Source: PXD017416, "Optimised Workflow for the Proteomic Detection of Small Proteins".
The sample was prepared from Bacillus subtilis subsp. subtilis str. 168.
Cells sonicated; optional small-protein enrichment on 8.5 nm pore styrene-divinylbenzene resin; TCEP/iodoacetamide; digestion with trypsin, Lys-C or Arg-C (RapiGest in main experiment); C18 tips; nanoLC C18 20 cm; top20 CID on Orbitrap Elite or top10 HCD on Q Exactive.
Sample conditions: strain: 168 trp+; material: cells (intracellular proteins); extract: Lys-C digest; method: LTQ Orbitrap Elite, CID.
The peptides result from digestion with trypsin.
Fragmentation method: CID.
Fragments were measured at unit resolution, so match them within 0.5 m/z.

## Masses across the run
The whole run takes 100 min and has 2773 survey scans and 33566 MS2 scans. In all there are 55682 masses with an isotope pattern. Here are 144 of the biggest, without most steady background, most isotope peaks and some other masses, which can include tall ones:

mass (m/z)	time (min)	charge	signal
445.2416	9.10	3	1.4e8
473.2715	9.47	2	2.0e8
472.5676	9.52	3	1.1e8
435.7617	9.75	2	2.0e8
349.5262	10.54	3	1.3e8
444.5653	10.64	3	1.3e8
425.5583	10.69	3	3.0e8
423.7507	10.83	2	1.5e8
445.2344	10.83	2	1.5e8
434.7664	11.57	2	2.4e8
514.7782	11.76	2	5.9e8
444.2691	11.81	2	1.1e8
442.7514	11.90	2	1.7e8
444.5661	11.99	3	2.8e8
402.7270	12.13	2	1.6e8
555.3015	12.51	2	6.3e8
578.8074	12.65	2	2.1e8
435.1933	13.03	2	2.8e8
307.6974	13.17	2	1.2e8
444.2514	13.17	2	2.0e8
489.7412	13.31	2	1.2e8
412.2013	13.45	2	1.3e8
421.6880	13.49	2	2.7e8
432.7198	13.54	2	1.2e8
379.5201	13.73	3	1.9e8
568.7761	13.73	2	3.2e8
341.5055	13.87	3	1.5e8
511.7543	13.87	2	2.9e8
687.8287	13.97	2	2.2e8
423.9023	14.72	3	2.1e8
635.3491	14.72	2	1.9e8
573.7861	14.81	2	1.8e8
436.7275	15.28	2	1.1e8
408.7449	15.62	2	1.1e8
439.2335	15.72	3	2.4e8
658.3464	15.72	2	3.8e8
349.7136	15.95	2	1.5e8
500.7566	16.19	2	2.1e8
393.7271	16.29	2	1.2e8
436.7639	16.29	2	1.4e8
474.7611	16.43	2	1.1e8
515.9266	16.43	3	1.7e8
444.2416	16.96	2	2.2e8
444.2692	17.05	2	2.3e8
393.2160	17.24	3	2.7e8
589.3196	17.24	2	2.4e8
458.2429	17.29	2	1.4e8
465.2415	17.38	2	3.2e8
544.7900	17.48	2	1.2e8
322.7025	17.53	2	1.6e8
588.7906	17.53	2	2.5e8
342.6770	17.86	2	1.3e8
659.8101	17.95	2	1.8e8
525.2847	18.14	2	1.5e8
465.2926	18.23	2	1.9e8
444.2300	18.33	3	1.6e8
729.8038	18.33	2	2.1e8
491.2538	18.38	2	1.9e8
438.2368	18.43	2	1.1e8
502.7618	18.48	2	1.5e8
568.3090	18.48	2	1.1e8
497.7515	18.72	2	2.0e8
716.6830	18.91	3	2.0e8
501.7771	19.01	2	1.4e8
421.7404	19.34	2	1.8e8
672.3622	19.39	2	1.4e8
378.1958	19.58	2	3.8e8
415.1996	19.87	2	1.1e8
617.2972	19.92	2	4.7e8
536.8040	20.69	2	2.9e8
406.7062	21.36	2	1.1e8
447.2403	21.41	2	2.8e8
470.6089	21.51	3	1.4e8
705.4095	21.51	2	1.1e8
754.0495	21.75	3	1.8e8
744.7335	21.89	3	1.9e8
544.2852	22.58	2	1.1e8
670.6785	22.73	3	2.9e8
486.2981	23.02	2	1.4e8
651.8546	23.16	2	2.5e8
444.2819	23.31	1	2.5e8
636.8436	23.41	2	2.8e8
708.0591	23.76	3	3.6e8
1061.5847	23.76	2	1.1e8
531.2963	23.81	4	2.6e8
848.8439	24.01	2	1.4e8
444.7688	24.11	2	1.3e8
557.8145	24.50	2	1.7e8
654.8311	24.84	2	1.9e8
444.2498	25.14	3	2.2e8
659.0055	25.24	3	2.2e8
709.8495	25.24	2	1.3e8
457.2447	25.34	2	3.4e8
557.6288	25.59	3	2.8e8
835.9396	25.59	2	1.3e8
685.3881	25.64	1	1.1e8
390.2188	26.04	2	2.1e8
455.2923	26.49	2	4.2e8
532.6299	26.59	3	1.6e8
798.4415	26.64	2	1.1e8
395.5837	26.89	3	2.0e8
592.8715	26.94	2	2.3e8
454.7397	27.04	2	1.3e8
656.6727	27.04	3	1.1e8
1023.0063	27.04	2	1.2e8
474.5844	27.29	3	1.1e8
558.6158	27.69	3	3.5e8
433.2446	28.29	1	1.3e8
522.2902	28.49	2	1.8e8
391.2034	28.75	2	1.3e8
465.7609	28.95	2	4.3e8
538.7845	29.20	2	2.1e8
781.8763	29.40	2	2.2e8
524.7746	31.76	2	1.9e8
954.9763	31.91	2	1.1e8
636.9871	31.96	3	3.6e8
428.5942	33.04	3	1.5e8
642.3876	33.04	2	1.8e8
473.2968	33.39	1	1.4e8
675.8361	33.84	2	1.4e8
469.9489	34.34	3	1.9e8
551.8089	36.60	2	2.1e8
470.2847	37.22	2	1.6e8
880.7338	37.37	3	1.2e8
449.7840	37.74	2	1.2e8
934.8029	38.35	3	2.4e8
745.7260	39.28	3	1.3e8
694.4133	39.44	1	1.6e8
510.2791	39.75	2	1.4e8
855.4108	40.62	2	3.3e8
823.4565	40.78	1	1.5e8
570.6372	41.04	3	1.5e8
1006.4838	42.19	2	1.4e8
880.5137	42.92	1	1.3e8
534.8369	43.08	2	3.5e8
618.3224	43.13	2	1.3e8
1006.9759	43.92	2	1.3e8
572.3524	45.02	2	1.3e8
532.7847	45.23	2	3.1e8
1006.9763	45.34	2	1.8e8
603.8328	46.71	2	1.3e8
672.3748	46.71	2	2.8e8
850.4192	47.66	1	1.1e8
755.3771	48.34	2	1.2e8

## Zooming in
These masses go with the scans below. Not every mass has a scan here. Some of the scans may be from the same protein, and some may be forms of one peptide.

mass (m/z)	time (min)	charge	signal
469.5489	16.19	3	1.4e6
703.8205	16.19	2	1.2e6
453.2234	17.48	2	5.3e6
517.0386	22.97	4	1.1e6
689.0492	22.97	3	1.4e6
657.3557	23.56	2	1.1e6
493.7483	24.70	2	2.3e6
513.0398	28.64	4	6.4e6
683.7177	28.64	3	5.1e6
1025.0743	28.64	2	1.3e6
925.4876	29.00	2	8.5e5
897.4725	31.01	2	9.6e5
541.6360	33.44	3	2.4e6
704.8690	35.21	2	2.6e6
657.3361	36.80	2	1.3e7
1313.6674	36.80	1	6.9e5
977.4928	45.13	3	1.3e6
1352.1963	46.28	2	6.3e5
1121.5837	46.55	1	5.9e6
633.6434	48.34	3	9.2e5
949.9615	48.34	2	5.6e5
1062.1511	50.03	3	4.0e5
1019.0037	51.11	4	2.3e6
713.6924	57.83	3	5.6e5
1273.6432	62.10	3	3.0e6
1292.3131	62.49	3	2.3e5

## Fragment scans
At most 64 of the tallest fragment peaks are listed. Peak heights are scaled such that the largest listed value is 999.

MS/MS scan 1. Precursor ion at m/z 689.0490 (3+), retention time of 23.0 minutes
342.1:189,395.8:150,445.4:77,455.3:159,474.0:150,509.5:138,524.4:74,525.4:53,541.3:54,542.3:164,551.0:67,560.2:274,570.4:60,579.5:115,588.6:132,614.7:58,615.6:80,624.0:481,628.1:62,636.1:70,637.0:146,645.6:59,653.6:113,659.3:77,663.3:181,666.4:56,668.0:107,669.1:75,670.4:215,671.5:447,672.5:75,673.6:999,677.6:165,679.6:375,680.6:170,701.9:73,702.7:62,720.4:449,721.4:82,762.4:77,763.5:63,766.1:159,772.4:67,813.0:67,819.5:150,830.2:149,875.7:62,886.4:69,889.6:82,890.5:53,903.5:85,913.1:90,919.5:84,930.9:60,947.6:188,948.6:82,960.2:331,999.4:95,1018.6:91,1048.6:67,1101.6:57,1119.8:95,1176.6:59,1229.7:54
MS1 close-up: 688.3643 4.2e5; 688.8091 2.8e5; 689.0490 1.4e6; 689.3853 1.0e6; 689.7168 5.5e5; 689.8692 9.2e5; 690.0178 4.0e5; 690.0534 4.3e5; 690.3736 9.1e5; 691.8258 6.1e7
ID: GRGLHVAVVGATGAVGQQM(+15.99)LK 0.99
Source protein: Aspartate-semialdehyde dehydrogenase (asd, Q04797)
Ion assignments:
395.8  b8++
445.4  b9++
474.0  b10++
509.5  b11++
560.2  b12++ or y11++
579.5  b13-H2O++
588.6  b13++
624.0  b14++
663.3  y5+
670.4  y20+++
673.6  b15++
701.9  b16++
720.4  y6+
721.4  y6+ iso1
766.1  b17++
819.5  y7+
830.2  b18++
889.6  b9+
903.5  b19++
947.6  y9+
948.6  y9+ iso1
960.2  b20++
1048.6  y10+
1119.8  y11+
1176.6  y12+
1229.7  b14-NH3+

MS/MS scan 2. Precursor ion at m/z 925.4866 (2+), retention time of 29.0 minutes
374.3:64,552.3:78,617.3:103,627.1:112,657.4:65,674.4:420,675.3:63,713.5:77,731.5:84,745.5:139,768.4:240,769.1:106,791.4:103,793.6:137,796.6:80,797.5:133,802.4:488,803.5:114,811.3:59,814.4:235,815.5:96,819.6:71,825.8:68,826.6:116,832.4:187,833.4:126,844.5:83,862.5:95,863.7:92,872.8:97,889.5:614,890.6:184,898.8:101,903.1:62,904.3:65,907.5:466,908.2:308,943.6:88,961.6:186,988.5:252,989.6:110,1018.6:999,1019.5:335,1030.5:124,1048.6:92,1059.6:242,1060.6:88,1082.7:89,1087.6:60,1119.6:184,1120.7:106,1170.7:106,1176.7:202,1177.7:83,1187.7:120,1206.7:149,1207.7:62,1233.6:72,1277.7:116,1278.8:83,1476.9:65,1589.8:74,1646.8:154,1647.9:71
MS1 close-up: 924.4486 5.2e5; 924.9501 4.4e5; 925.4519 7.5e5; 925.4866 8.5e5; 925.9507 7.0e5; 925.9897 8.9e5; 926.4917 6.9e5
ID: unassigned

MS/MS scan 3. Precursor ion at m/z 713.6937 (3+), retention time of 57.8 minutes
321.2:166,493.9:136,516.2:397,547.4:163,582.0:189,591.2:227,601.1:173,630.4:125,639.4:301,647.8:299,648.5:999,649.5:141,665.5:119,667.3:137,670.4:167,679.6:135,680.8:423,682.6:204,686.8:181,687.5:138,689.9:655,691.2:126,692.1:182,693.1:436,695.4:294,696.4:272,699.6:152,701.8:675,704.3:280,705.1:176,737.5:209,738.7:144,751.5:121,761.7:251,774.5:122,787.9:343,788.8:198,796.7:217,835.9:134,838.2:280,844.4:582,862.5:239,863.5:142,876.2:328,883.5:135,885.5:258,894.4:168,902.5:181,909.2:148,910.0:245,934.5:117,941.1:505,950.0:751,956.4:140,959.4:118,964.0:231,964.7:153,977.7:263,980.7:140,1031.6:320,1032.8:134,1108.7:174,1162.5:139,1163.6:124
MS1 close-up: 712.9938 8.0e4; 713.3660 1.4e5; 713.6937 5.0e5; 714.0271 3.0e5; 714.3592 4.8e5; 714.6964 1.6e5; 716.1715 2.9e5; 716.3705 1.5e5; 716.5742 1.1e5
ID: (+26.02)-TLEDRNFEMDTLTLLSSK 0.80; or anything else 0.20
Source protein: Aspartate-semialdehyde dehydrogenase (asd, Q04797), if the peptide is right
Ion assignments:
321.2  y3+
516.2  b8++
547.4  y5+
582.0  b9++
630.4  b10-H2O++ or y6-H2O+
639.4  b10++
648.5  y6+
649.5  y6+ iso1
689.9  b11++
693.1  y12++
737.5  b6-H2O+ or b12-H2O++
761.7  y7+
862.5  y8+
863.5  y8+ iso1
885.5  y15++ or b7-NH3+
902.5  b7+
910.0  b15++
950.0  y16++
977.7  y9+
1031.6  b8+
1032.8  b8+ iso1
1108.7  y10+

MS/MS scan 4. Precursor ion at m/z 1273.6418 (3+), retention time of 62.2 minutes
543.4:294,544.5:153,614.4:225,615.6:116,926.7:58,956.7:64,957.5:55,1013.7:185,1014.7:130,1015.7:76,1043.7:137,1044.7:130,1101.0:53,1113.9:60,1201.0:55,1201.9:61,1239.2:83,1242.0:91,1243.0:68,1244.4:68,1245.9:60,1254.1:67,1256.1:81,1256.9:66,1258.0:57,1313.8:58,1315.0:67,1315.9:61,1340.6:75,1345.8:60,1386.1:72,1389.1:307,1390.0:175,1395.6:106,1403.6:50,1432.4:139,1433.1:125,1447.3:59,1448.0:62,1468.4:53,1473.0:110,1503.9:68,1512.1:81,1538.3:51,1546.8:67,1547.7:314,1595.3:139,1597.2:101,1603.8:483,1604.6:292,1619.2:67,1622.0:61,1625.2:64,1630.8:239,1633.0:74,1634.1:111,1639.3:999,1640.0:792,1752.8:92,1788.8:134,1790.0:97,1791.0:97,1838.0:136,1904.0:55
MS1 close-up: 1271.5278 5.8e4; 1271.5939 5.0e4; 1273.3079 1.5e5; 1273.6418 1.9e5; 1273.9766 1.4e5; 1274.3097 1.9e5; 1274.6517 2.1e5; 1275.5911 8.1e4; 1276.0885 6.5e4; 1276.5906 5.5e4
ID: GQELTVQEASPESFEGVN(+0.98)IALFSAGGSVSQALAPEAVK 0.80; or anything else 0.20
Source protein: Aspartate-semialdehyde dehydrogenase (asd, Q04797), if the peptide is right
Ion assignments:
543.4  y5+
614.4  y6+
615.6  y6+ iso1
926.7  y9+
956.7  b9+
1013.7  y10+
1014.7  y10+ iso1
1313.8  y14+
1389.1  y28++
1432.4  y29++
1447.3  b29++
1546.8  b31++
1752.8  y35++
1788.8  b17+
1790.0  b17+ iso1
1904.0  b18+

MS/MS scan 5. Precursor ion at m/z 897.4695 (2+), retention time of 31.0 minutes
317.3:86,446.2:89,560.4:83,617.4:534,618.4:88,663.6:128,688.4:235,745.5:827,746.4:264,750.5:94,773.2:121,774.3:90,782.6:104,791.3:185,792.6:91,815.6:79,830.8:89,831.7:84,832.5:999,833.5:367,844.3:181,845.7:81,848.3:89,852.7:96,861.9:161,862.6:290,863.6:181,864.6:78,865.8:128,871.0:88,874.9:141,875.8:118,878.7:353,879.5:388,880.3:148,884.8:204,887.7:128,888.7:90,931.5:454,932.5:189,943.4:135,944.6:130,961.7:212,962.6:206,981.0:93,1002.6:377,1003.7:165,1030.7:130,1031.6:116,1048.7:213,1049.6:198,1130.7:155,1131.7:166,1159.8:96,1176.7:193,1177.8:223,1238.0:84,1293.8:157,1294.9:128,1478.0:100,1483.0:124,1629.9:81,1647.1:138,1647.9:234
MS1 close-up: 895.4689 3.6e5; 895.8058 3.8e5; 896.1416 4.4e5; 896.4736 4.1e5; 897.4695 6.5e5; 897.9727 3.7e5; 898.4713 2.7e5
ID: VIVSTYQ(+0.98)AVSGAGNEAVK 0.85; or anything else 0.15
Source protein: Aspartate-semialdehyde dehydrogenase (asd, Q04797)
Ion assignments:
317.3  y3+
446.2  y4+
560.4  y5+
617.4  y6+
618.4  y6+ iso1
663.6  b6+
688.4  y7+
745.5  y8+
746.4  y8+ iso1
792.6  b7+
815.6  y9-NH3+
832.5  y9+
833.5  y9+ iso1
848.3  y17++
863.6  b8+
864.6  b8+ iso1
931.5  y10+
932.5  y10+ iso1
1002.6  y11+
1003.7  y11+ iso1
1131.7  y12+
1159.8  b12-H2O+
1177.8  b12+
1629.9  b17-H2O+
1647.9  b17+

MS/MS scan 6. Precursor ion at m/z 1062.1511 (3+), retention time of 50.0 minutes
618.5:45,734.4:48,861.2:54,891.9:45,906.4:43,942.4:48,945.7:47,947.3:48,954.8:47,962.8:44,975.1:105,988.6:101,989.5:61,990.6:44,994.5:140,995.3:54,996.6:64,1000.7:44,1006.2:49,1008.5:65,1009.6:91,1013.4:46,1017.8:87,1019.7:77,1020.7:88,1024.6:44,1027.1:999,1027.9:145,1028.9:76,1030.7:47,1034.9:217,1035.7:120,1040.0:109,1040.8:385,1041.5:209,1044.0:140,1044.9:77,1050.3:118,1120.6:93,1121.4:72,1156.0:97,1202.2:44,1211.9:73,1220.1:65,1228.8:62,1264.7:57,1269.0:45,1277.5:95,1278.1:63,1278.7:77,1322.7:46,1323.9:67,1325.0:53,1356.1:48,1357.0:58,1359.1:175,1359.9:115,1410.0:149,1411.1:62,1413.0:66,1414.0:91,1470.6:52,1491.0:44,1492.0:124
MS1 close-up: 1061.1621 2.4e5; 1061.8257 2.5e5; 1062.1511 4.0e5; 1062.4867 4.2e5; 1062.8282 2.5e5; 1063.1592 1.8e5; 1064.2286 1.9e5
ID: no peptide assigned

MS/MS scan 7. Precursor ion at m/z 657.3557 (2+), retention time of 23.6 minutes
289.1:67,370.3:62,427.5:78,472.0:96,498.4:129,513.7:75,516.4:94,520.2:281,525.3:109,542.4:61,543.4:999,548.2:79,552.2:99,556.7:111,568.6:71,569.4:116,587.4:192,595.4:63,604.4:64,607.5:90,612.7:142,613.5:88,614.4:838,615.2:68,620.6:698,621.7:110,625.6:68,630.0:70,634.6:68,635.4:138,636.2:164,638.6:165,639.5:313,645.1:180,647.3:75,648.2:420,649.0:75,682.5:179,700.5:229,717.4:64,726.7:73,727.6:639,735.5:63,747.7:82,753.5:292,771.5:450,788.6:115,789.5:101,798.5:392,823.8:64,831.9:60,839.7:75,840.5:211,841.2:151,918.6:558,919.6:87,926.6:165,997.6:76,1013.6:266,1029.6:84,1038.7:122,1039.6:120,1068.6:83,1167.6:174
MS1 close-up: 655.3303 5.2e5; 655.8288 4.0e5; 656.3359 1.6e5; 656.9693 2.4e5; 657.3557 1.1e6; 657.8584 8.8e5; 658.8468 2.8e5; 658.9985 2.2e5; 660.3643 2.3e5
ID: GGSVSQALAPEAVK 0.99
Source protein: Aspartate-semialdehyde dehydrogenase (asd, Q04797)
Ion assignments:
370.3  b5-H2O+
516.4  b6+
525.3  y5-H2O+
543.4  y5+
569.4  b7-H2O+
587.4  b7+
614.4  y6+
615.2  y6+ iso1
648.2  prec-H2O++
682.5  b8-H2O+
700.5  b8+
727.6  y7+
753.5  b9-H2O+
771.5  b9+
798.5  y8+
840.5  a10+
926.6  y9+
997.6  b11+
1013.6  y10+
1068.6  b12+
1167.6  b13+

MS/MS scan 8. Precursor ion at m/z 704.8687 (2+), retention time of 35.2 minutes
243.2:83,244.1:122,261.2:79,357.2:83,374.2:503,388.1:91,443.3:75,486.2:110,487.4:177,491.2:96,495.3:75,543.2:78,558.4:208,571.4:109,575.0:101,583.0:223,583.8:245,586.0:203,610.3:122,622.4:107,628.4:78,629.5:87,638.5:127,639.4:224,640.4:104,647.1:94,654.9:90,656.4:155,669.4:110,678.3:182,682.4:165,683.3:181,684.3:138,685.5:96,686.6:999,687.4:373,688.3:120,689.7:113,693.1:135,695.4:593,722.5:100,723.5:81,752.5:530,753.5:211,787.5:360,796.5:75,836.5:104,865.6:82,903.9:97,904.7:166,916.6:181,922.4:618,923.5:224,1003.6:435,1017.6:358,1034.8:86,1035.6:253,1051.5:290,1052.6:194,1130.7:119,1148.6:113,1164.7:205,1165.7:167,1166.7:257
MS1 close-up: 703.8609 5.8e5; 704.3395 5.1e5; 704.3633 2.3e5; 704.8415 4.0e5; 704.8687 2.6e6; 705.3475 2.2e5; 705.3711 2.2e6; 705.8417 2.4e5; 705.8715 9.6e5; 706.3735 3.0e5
ID: ELYSQ(+0.98)TQAILNK 0.98
Source protein: Aspartate-semialdehyde dehydrogenase (asd, Q04797)
Ion assignments:
243.2  b2+
244.1  y2-NH3+
261.2  y2+
357.2  y3-NH3+
374.2  y3+
487.4  y4+
558.4  y5+
583.8  y10++
622.4  b5+
686.6  y6+
787.5  y7+
916.6  y8+
922.4  b8+
923.5  b8+ iso1
1003.6  y9+
1017.6  b9-H2O+
1035.6  b9+
1130.7  b10-H2O+
1148.6  b10+
1166.7  y10+

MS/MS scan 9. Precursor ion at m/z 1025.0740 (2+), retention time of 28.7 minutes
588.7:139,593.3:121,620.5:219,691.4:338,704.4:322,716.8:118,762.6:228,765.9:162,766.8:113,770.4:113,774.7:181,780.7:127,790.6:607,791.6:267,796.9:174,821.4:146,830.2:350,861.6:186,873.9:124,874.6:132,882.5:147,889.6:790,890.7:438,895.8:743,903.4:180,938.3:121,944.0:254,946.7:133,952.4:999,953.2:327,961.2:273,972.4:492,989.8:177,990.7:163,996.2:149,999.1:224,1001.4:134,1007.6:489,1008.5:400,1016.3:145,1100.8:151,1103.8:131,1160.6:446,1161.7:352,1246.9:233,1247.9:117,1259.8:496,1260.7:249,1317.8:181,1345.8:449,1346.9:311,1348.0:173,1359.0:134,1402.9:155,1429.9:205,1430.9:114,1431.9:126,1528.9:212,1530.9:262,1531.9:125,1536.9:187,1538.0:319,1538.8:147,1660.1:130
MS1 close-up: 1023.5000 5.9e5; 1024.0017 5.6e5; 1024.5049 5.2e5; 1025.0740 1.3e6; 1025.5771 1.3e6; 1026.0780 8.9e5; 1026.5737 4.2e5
Compared with scan 1, this peptide measures about 15.99 Da lighter. Recurring here: that scan's b9+ and b18++. Moved by the same mass, divided by the ion's charge: scan 1's b19++ to 895.8, b20++ to 952.4, y6+ to 704.4, y11+ to 1103.8, y12+ to 1160.6.
ID: GRGLHVAVVGATGAVGQQMLK 0.99
Source protein: Aspartate-semialdehyde dehydrogenase (asd, Q04797)
Ion assignments:
620.5  b6+
691.4  b7+
704.4  y6+
762.6  a8+
790.6  b8+
791.6  b8+ iso1
830.2  b18++
861.6  a9+
874.6  y8+
889.6  b9+
890.7  b9+ iso1
895.8  b19++
946.7  b10+
952.4  b20++
1016.3  prec-H2O++
1103.8  y11+
1160.6  y12+
1161.7  y12+ iso1
1246.9  b14+
1247.9  b14+ iso1
1259.8  y13+
1260.7  y13+ iso1
1317.8  a15+
1345.8  b15+
1346.9  b15+ iso1
1359.0  y14+
1402.9  b16+
1429.9  y15+
1430.9  y15+ iso1
1528.9  y16+
1530.9  b17+
1531.9  b17+ iso1

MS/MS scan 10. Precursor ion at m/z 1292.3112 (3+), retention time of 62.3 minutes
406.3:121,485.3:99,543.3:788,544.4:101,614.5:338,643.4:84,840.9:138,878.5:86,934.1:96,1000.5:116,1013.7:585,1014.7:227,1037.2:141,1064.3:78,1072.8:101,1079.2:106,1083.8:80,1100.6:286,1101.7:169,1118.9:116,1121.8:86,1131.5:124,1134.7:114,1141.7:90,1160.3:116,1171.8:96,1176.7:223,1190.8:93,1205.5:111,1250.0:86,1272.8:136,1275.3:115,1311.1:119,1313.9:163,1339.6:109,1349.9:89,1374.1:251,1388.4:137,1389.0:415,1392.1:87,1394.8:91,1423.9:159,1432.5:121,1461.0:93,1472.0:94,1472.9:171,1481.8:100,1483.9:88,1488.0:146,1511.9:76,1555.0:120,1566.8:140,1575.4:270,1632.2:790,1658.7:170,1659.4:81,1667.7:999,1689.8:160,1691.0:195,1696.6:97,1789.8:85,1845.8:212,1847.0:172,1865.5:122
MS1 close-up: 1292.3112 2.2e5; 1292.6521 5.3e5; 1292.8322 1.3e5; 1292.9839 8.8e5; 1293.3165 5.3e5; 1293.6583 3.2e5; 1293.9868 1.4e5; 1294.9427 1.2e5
ID: (+57.02)-GQELTVQEASPESFEGVNIALFSAGGSVSQALAPEAVK 0.35; or anything else 0.65
Source protein: Aspartate-semialdehyde dehydrogenase (asd, Q04797), if the peptide is right
Ion assignments:
485.3  b4+
543.3  y5+
544.4  y5+ iso1
614.5  y6+
1013.7  y10+
1014.7  y10+ iso1
1037.2  b19++
1072.8  b20++
1100.6  b10+
1101.7  b10+ iso1
1272.8  b24-H2O++
1275.3  y26++
1313.9  y14+
1339.6  y27++
1388.4  y28++
1472.0  y16+
1689.8  b15+
1691.0  b15+ iso1
1845.8  b17+

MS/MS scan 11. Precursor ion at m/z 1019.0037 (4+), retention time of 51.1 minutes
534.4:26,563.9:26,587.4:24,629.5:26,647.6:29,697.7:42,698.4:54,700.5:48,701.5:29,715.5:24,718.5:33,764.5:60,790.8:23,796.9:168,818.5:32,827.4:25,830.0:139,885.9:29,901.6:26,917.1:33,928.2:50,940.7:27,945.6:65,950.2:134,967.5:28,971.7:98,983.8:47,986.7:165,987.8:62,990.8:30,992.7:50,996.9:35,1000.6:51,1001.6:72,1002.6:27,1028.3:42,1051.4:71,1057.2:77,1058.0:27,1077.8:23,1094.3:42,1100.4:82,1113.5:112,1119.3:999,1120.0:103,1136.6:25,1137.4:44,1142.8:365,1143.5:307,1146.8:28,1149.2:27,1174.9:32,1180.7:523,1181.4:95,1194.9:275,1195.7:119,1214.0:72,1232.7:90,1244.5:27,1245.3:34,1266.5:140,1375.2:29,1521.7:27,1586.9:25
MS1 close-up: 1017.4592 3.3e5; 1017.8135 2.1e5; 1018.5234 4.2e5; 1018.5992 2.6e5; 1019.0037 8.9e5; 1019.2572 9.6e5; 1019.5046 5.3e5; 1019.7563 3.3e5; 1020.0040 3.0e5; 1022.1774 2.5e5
ID: LYTGVLAGEQEYNFVPHVTVGQNLSDDEHSDVLGQLK selected as M+1 0.35; or LYTGVLAGEQEYNFVPHVTVGQNLSDDEHSDVLGQ(+0.98)LK 0.20; or LYTGVLAGEQEYNFVPHVTVGQN(+0.98)LSDDEHSDVLGQLK 0.10; or LYTGVLAGEQEYNFVPHVTVGQ(+0.98)NLSDDEHSDVLGQLK 0.10; or anything else 0.25
Source protein: Putative phosphoesterase YjcG (yjcG, O31629), if the peptide is right
Ion assignments for the first candidate:
534.4  b5+
629.5  b6-H2O+
647.6  b6+
700.5  b7-H2O+
701.5  b7-H2O+ iso1
718.5  b7+
796.9  y22+++
830.0  y23+++
1028.3  y19++
1077.8  y20++
1119.3  y30+++
1142.8  y31+++
1143.5  b11-H2O+
1180.7  y32+++
1194.9  y22++
1232.7  y34+++

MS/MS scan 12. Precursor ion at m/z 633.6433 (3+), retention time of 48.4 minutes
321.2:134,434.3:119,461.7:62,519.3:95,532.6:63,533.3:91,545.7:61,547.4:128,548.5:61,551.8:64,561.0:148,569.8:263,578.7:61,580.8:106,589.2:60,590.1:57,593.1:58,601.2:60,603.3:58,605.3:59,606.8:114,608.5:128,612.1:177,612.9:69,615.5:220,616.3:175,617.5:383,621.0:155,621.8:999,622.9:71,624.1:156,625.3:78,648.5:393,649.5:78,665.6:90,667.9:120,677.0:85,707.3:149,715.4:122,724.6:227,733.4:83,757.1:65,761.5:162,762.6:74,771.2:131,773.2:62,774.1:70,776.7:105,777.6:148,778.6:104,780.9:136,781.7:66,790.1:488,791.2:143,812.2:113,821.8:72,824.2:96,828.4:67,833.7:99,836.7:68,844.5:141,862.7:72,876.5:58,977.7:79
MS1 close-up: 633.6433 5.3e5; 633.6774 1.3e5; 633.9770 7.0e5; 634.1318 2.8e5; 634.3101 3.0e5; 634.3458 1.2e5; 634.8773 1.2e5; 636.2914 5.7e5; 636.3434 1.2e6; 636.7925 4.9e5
ID: EDRNFEMDTLTLLSSK 0.99
Source protein: Aspartate-semialdehyde dehydrogenase (asd, Q04797)
Ion assignments:
321.2  y3+
434.3  y4+
461.7  b7++
519.3  b8++
547.4  y5+
548.5  y5+ iso1
561.0  b9-H2O++
569.8  b9++
617.5  b10-H2O++
648.5  y6+
649.5  y6+ iso1
667.9  b11-H2O++
677.0  b11++
724.6  b12-H2O++
733.4  b12++
761.5  y7+
762.6  y7+ iso1
780.9  b13-H2O++
790.1  b13++
833.7  b14++
844.5  y8-H2O+
862.7  y8+
977.7  y9+

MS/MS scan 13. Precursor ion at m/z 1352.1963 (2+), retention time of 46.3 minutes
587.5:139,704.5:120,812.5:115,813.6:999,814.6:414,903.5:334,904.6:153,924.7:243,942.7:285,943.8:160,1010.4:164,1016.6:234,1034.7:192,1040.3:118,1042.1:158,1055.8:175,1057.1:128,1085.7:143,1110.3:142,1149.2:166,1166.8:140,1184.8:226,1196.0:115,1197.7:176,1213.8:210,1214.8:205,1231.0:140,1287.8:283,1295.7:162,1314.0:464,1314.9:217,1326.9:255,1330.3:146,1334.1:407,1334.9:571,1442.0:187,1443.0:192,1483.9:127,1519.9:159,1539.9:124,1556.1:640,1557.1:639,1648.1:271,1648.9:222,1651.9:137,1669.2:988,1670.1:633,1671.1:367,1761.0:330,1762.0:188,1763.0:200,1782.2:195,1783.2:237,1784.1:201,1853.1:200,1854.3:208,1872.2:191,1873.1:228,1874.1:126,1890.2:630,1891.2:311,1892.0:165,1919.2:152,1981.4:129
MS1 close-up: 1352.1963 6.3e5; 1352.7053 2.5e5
ID: ELYSQTQAILN(+0.98)KEEIEPEIMPVK 0.90
Source protein: Aspartate-semialdehyde dehydrogenase (asd, Q04797)
Ion assignments:
587.5  y5+
704.5  b6-H2O+
813.6  y7+
814.6  y7+ iso1
903.5  b8-H2O+
924.7  y8-H2O+
942.7  y8+
943.8  y8+ iso1
1016.6  b9-H2O+
1034.7  b9+
1055.8  y9+
1166.8  y10-H2O+
1184.8  y10+
1287.8  y22++
1314.0  y11+
1314.9  y11+ iso1
1442.0  y12+
1443.0  y12+ iso1
1519.9  b13+
1539.9  y13-NH3+
1670.1  y14+
1671.1  y14+ iso1
1783.2  y15+
1784.1  y15+ iso1

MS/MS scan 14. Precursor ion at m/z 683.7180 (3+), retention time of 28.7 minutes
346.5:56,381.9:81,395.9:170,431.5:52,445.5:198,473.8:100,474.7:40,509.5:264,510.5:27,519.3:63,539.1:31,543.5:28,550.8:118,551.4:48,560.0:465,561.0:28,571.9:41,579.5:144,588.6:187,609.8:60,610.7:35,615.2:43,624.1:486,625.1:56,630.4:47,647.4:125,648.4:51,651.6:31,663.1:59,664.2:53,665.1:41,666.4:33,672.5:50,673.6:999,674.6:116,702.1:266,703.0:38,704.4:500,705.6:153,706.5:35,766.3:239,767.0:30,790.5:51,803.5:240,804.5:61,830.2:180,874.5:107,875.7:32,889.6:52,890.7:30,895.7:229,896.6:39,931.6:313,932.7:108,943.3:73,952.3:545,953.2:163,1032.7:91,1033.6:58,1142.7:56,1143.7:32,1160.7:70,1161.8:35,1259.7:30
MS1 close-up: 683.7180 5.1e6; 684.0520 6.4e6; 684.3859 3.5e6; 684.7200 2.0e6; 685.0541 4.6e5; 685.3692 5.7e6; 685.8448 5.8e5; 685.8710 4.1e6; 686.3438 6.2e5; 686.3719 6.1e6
Same neutral mass as scan 9, at another charge and at about the same time. The peaks in common include scan 9's b9+, b18++, b19++, b20++, y6+, y8+, y12+ and y13+.
ID: GRGLHVAVVGATGAVGQQMLK 0.99
Source protein: Aspartate-semialdehyde dehydrogenase (asd, Q04797)
Ion assignments:
346.5  b7++
395.9  b8++
445.5  b9++
473.8  b10++
509.5  b11++
519.3  y4+
560.0  b12++
579.5  b13-H2O++
588.6  b13++
624.1  b14++
647.4  y5+
648.4  y5+ iso1
673.6  b15++
702.1  b16++
704.4  y6+
705.6  y6+ iso1
766.3  b17++
790.5  b8+
803.5  y7+
804.5  y7+ iso1
830.2  b18++
874.5  y8+
875.7  y8+ iso1
889.6  b9+
890.7  b9+ iso1
895.7  b19++
931.6  y9+
932.7  y9+ iso1
952.3  b20++
1032.7  y10+
1033.6  y10+ iso1
1160.7  y12+
1161.8  y12+ iso1
1259.7  y13+

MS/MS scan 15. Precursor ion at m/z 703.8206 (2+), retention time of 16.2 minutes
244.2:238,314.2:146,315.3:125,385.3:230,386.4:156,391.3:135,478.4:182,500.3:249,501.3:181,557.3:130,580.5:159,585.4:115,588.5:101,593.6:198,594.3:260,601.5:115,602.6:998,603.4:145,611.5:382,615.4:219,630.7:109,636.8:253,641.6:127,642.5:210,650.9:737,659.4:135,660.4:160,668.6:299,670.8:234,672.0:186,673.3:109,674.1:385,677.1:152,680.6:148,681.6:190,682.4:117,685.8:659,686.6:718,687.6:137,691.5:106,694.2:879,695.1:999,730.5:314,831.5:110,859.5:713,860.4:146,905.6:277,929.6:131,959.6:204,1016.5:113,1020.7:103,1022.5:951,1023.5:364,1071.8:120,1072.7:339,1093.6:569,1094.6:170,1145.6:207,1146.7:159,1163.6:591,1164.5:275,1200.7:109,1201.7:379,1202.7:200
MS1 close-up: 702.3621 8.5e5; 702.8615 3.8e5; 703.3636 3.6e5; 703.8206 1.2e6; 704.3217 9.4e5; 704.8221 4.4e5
ID: ANQAYEDHSFPK 0.99
Source protein: UPF0346 protein YozE (yozE, O31864)
Ion assignments:
244.2  y2+
314.2  b3+
385.3  b4+
391.3  y3+
478.4  y4+
611.5  y10++
615.4  y5+
659.4  b6-H2O+ or y11-H2O++
660.4  b6-NH3+
668.6  y11++
695.1  prec-H2O++
730.5  y6+
859.5  y7+
860.4  y7+ iso1
929.6  b8+
1016.5  b9+
1022.5  y8+
1023.5  y8+ iso1
1093.6  y9+
1094.6  y9+ iso1
1145.6  b10-H2O+
1146.7  b10-H2O+ iso1
1163.6  b10+
1164.5  b10+ iso1

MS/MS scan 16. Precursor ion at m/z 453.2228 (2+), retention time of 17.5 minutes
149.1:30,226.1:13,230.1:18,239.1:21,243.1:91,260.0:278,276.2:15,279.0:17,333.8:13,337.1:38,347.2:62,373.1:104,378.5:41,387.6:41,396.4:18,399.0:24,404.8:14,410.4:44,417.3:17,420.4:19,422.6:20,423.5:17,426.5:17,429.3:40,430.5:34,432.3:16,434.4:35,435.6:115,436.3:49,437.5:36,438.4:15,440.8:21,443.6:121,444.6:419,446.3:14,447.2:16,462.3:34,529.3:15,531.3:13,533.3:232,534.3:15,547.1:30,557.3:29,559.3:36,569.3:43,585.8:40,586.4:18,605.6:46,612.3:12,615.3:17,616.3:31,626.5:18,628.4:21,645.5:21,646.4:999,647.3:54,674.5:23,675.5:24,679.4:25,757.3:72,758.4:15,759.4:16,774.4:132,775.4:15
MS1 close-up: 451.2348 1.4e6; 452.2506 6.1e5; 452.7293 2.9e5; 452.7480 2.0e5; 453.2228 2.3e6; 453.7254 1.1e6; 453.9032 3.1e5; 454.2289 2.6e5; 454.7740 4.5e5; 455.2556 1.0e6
ID: MQLADAEK 0.99
Source protein: Uncharacterized protein YvdC (yvdC, O32263)
Ion assignments:
243.1  b2-NH3+
260.0  b2+
347.2  y3+
373.1  b3+
444.6  prec-H2O++
462.3  y4+
533.3  y5+
534.3  y5+ iso1
559.3  b5+
646.4  y6+
647.3  y6+ iso1
757.3  y7-NH3+
758.4  y7-NH3+ iso1
774.4  y7+
775.4  y7+ iso1

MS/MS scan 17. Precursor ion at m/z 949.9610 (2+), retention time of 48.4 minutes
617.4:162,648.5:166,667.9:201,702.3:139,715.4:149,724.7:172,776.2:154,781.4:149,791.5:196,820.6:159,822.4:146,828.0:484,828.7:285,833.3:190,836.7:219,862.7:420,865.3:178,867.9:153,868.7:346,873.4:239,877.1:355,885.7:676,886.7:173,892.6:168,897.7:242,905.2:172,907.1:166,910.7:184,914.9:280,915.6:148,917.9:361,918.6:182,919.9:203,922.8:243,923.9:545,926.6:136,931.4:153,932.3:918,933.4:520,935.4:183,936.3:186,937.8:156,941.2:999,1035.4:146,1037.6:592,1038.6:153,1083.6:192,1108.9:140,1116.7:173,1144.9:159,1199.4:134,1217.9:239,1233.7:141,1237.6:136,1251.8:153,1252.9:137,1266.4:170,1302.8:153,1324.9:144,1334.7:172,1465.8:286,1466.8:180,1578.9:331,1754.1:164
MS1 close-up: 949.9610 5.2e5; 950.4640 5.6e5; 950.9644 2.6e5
ID: EDRNFEMDTLTLLSSK 0.99
Source protein: Aspartate-semialdehyde dehydrogenase (asd, Q04797)
Ion assignments:
648.5  y6+
791.5  b6+
828.0  y14++
862.7  y8+
877.1  b15++
885.7  y15++
941.2  prec-H2O++
1037.6  b8+
1038.6  b8+ iso1
1108.9  y10+
1233.7  b10-H2O+
1237.6  y11+
1251.8  b10+
1252.9  b10+ iso1
1334.7  b11-H2O+
1465.8  b12+
1466.8  b12+ iso1
1578.9  b13+

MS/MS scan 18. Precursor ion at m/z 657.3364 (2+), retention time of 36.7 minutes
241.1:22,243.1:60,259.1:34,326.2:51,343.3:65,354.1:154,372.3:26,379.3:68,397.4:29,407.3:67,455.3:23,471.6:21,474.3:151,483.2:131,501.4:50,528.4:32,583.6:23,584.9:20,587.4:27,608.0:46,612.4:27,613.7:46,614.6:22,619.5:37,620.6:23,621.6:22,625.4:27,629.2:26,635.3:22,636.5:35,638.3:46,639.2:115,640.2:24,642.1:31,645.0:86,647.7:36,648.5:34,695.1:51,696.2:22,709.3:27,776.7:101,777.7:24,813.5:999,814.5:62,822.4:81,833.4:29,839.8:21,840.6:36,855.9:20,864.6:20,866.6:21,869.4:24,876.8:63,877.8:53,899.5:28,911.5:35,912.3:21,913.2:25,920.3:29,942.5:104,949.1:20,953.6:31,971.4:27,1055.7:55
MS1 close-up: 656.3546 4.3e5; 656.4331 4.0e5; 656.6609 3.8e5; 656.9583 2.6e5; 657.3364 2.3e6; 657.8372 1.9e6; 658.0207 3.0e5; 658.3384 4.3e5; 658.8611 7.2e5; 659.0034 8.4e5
Compared with scan 13, the neutral mass is about 1389.72 Da lighter. The peaks in common include that scan's y5+, y7+ and y8+.
ID: EEIEPEIMPVK 0.99
Source protein: Aspartate-semialdehyde dehydrogenase (asd, Q04797)
Ion assignments:
241.1  b2-H2O+
259.1  b2+
343.3  y3+
354.1  b3-H2O+
372.3  b3+
407.3  y7++
474.3  y4+
483.2  b4-H2O+
501.4  b4+
528.4  y9++
587.4  y5+
709.3  b6-H2O+
813.5  y7+
814.5  y7+ iso1
822.4  b7-H2O+
942.5  y8+

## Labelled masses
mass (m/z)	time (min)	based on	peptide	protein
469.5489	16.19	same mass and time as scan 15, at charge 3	ANQAYEDHSFPK	yozE
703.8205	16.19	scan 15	ANQAYEDHSFPK	yozE
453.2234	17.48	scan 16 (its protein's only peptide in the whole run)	MQLADAEK	yvdC (rests on one peptide)
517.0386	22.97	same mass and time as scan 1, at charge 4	GRGLHVAVVGATGAVGQQM(+15.99)LK	asd
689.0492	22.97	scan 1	GRGLHVAVVGATGAVGQQM(+15.99)LK	asd
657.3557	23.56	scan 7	GGSVSQALAPEAVK	asd
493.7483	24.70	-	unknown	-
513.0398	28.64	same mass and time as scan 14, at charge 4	GRGLHVAVVGATGAVGQQMLK	asd
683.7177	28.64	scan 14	GRGLHVAVVGATGAVGQQMLK	asd
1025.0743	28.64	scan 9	GRGLHVAVVGATGAVGQQMLK	asd
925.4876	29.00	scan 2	unknown	-
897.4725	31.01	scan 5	VIVSTYQ(+0.98)AVSGAGNEAVK	asd
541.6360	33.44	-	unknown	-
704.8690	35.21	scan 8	ELYSQ(+0.98)TQAILNK	asd
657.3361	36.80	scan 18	EEIEPEIMPVK	asd
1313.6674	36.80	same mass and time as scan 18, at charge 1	EEIEPEIMPVK	asd
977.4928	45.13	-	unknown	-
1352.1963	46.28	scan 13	ELYSQTQAILN(+0.98)KEEIEPEIMPVK	asd
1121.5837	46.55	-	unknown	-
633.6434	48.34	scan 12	EDRNFEMDTLTLLSSK	asd
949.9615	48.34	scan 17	EDRNFEMDTLTLLSSK	asd
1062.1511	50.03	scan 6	unknown	-
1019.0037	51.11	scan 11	LYTGVLAGEQEYNFVPHVTVGQNLSDDEHSDVLGQLK selected as M+1 (only a guess)	yjcG, if the peptide is right
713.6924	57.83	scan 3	(+26.02)-TLEDRNFEMDTLTLLSSK (uncertain)	asd, if the peptide is right
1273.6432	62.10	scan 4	GQELTVQEASPESFEGVN(+0.98)IALFSAGGSVSQALAPEAVK (uncertain)	asd, if the peptide is right
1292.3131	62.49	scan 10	(+57.02)-GQELTVQEASPESFEGVNIALFSAGGSVSQALAPEAVK (only a guess)	asd, if the peptide is right

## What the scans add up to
- Scans 1, 5, 7, 8, 9, 12, 13, 14, 17 and 18: 7 peptides of Aspartate-semialdehyde dehydrogenase (asd, Q04797). These scans cover residues 2-22, 25-40, 75-88 and 151-191 of its 346 residues. Scans 3, 4 and 10 may belong here too.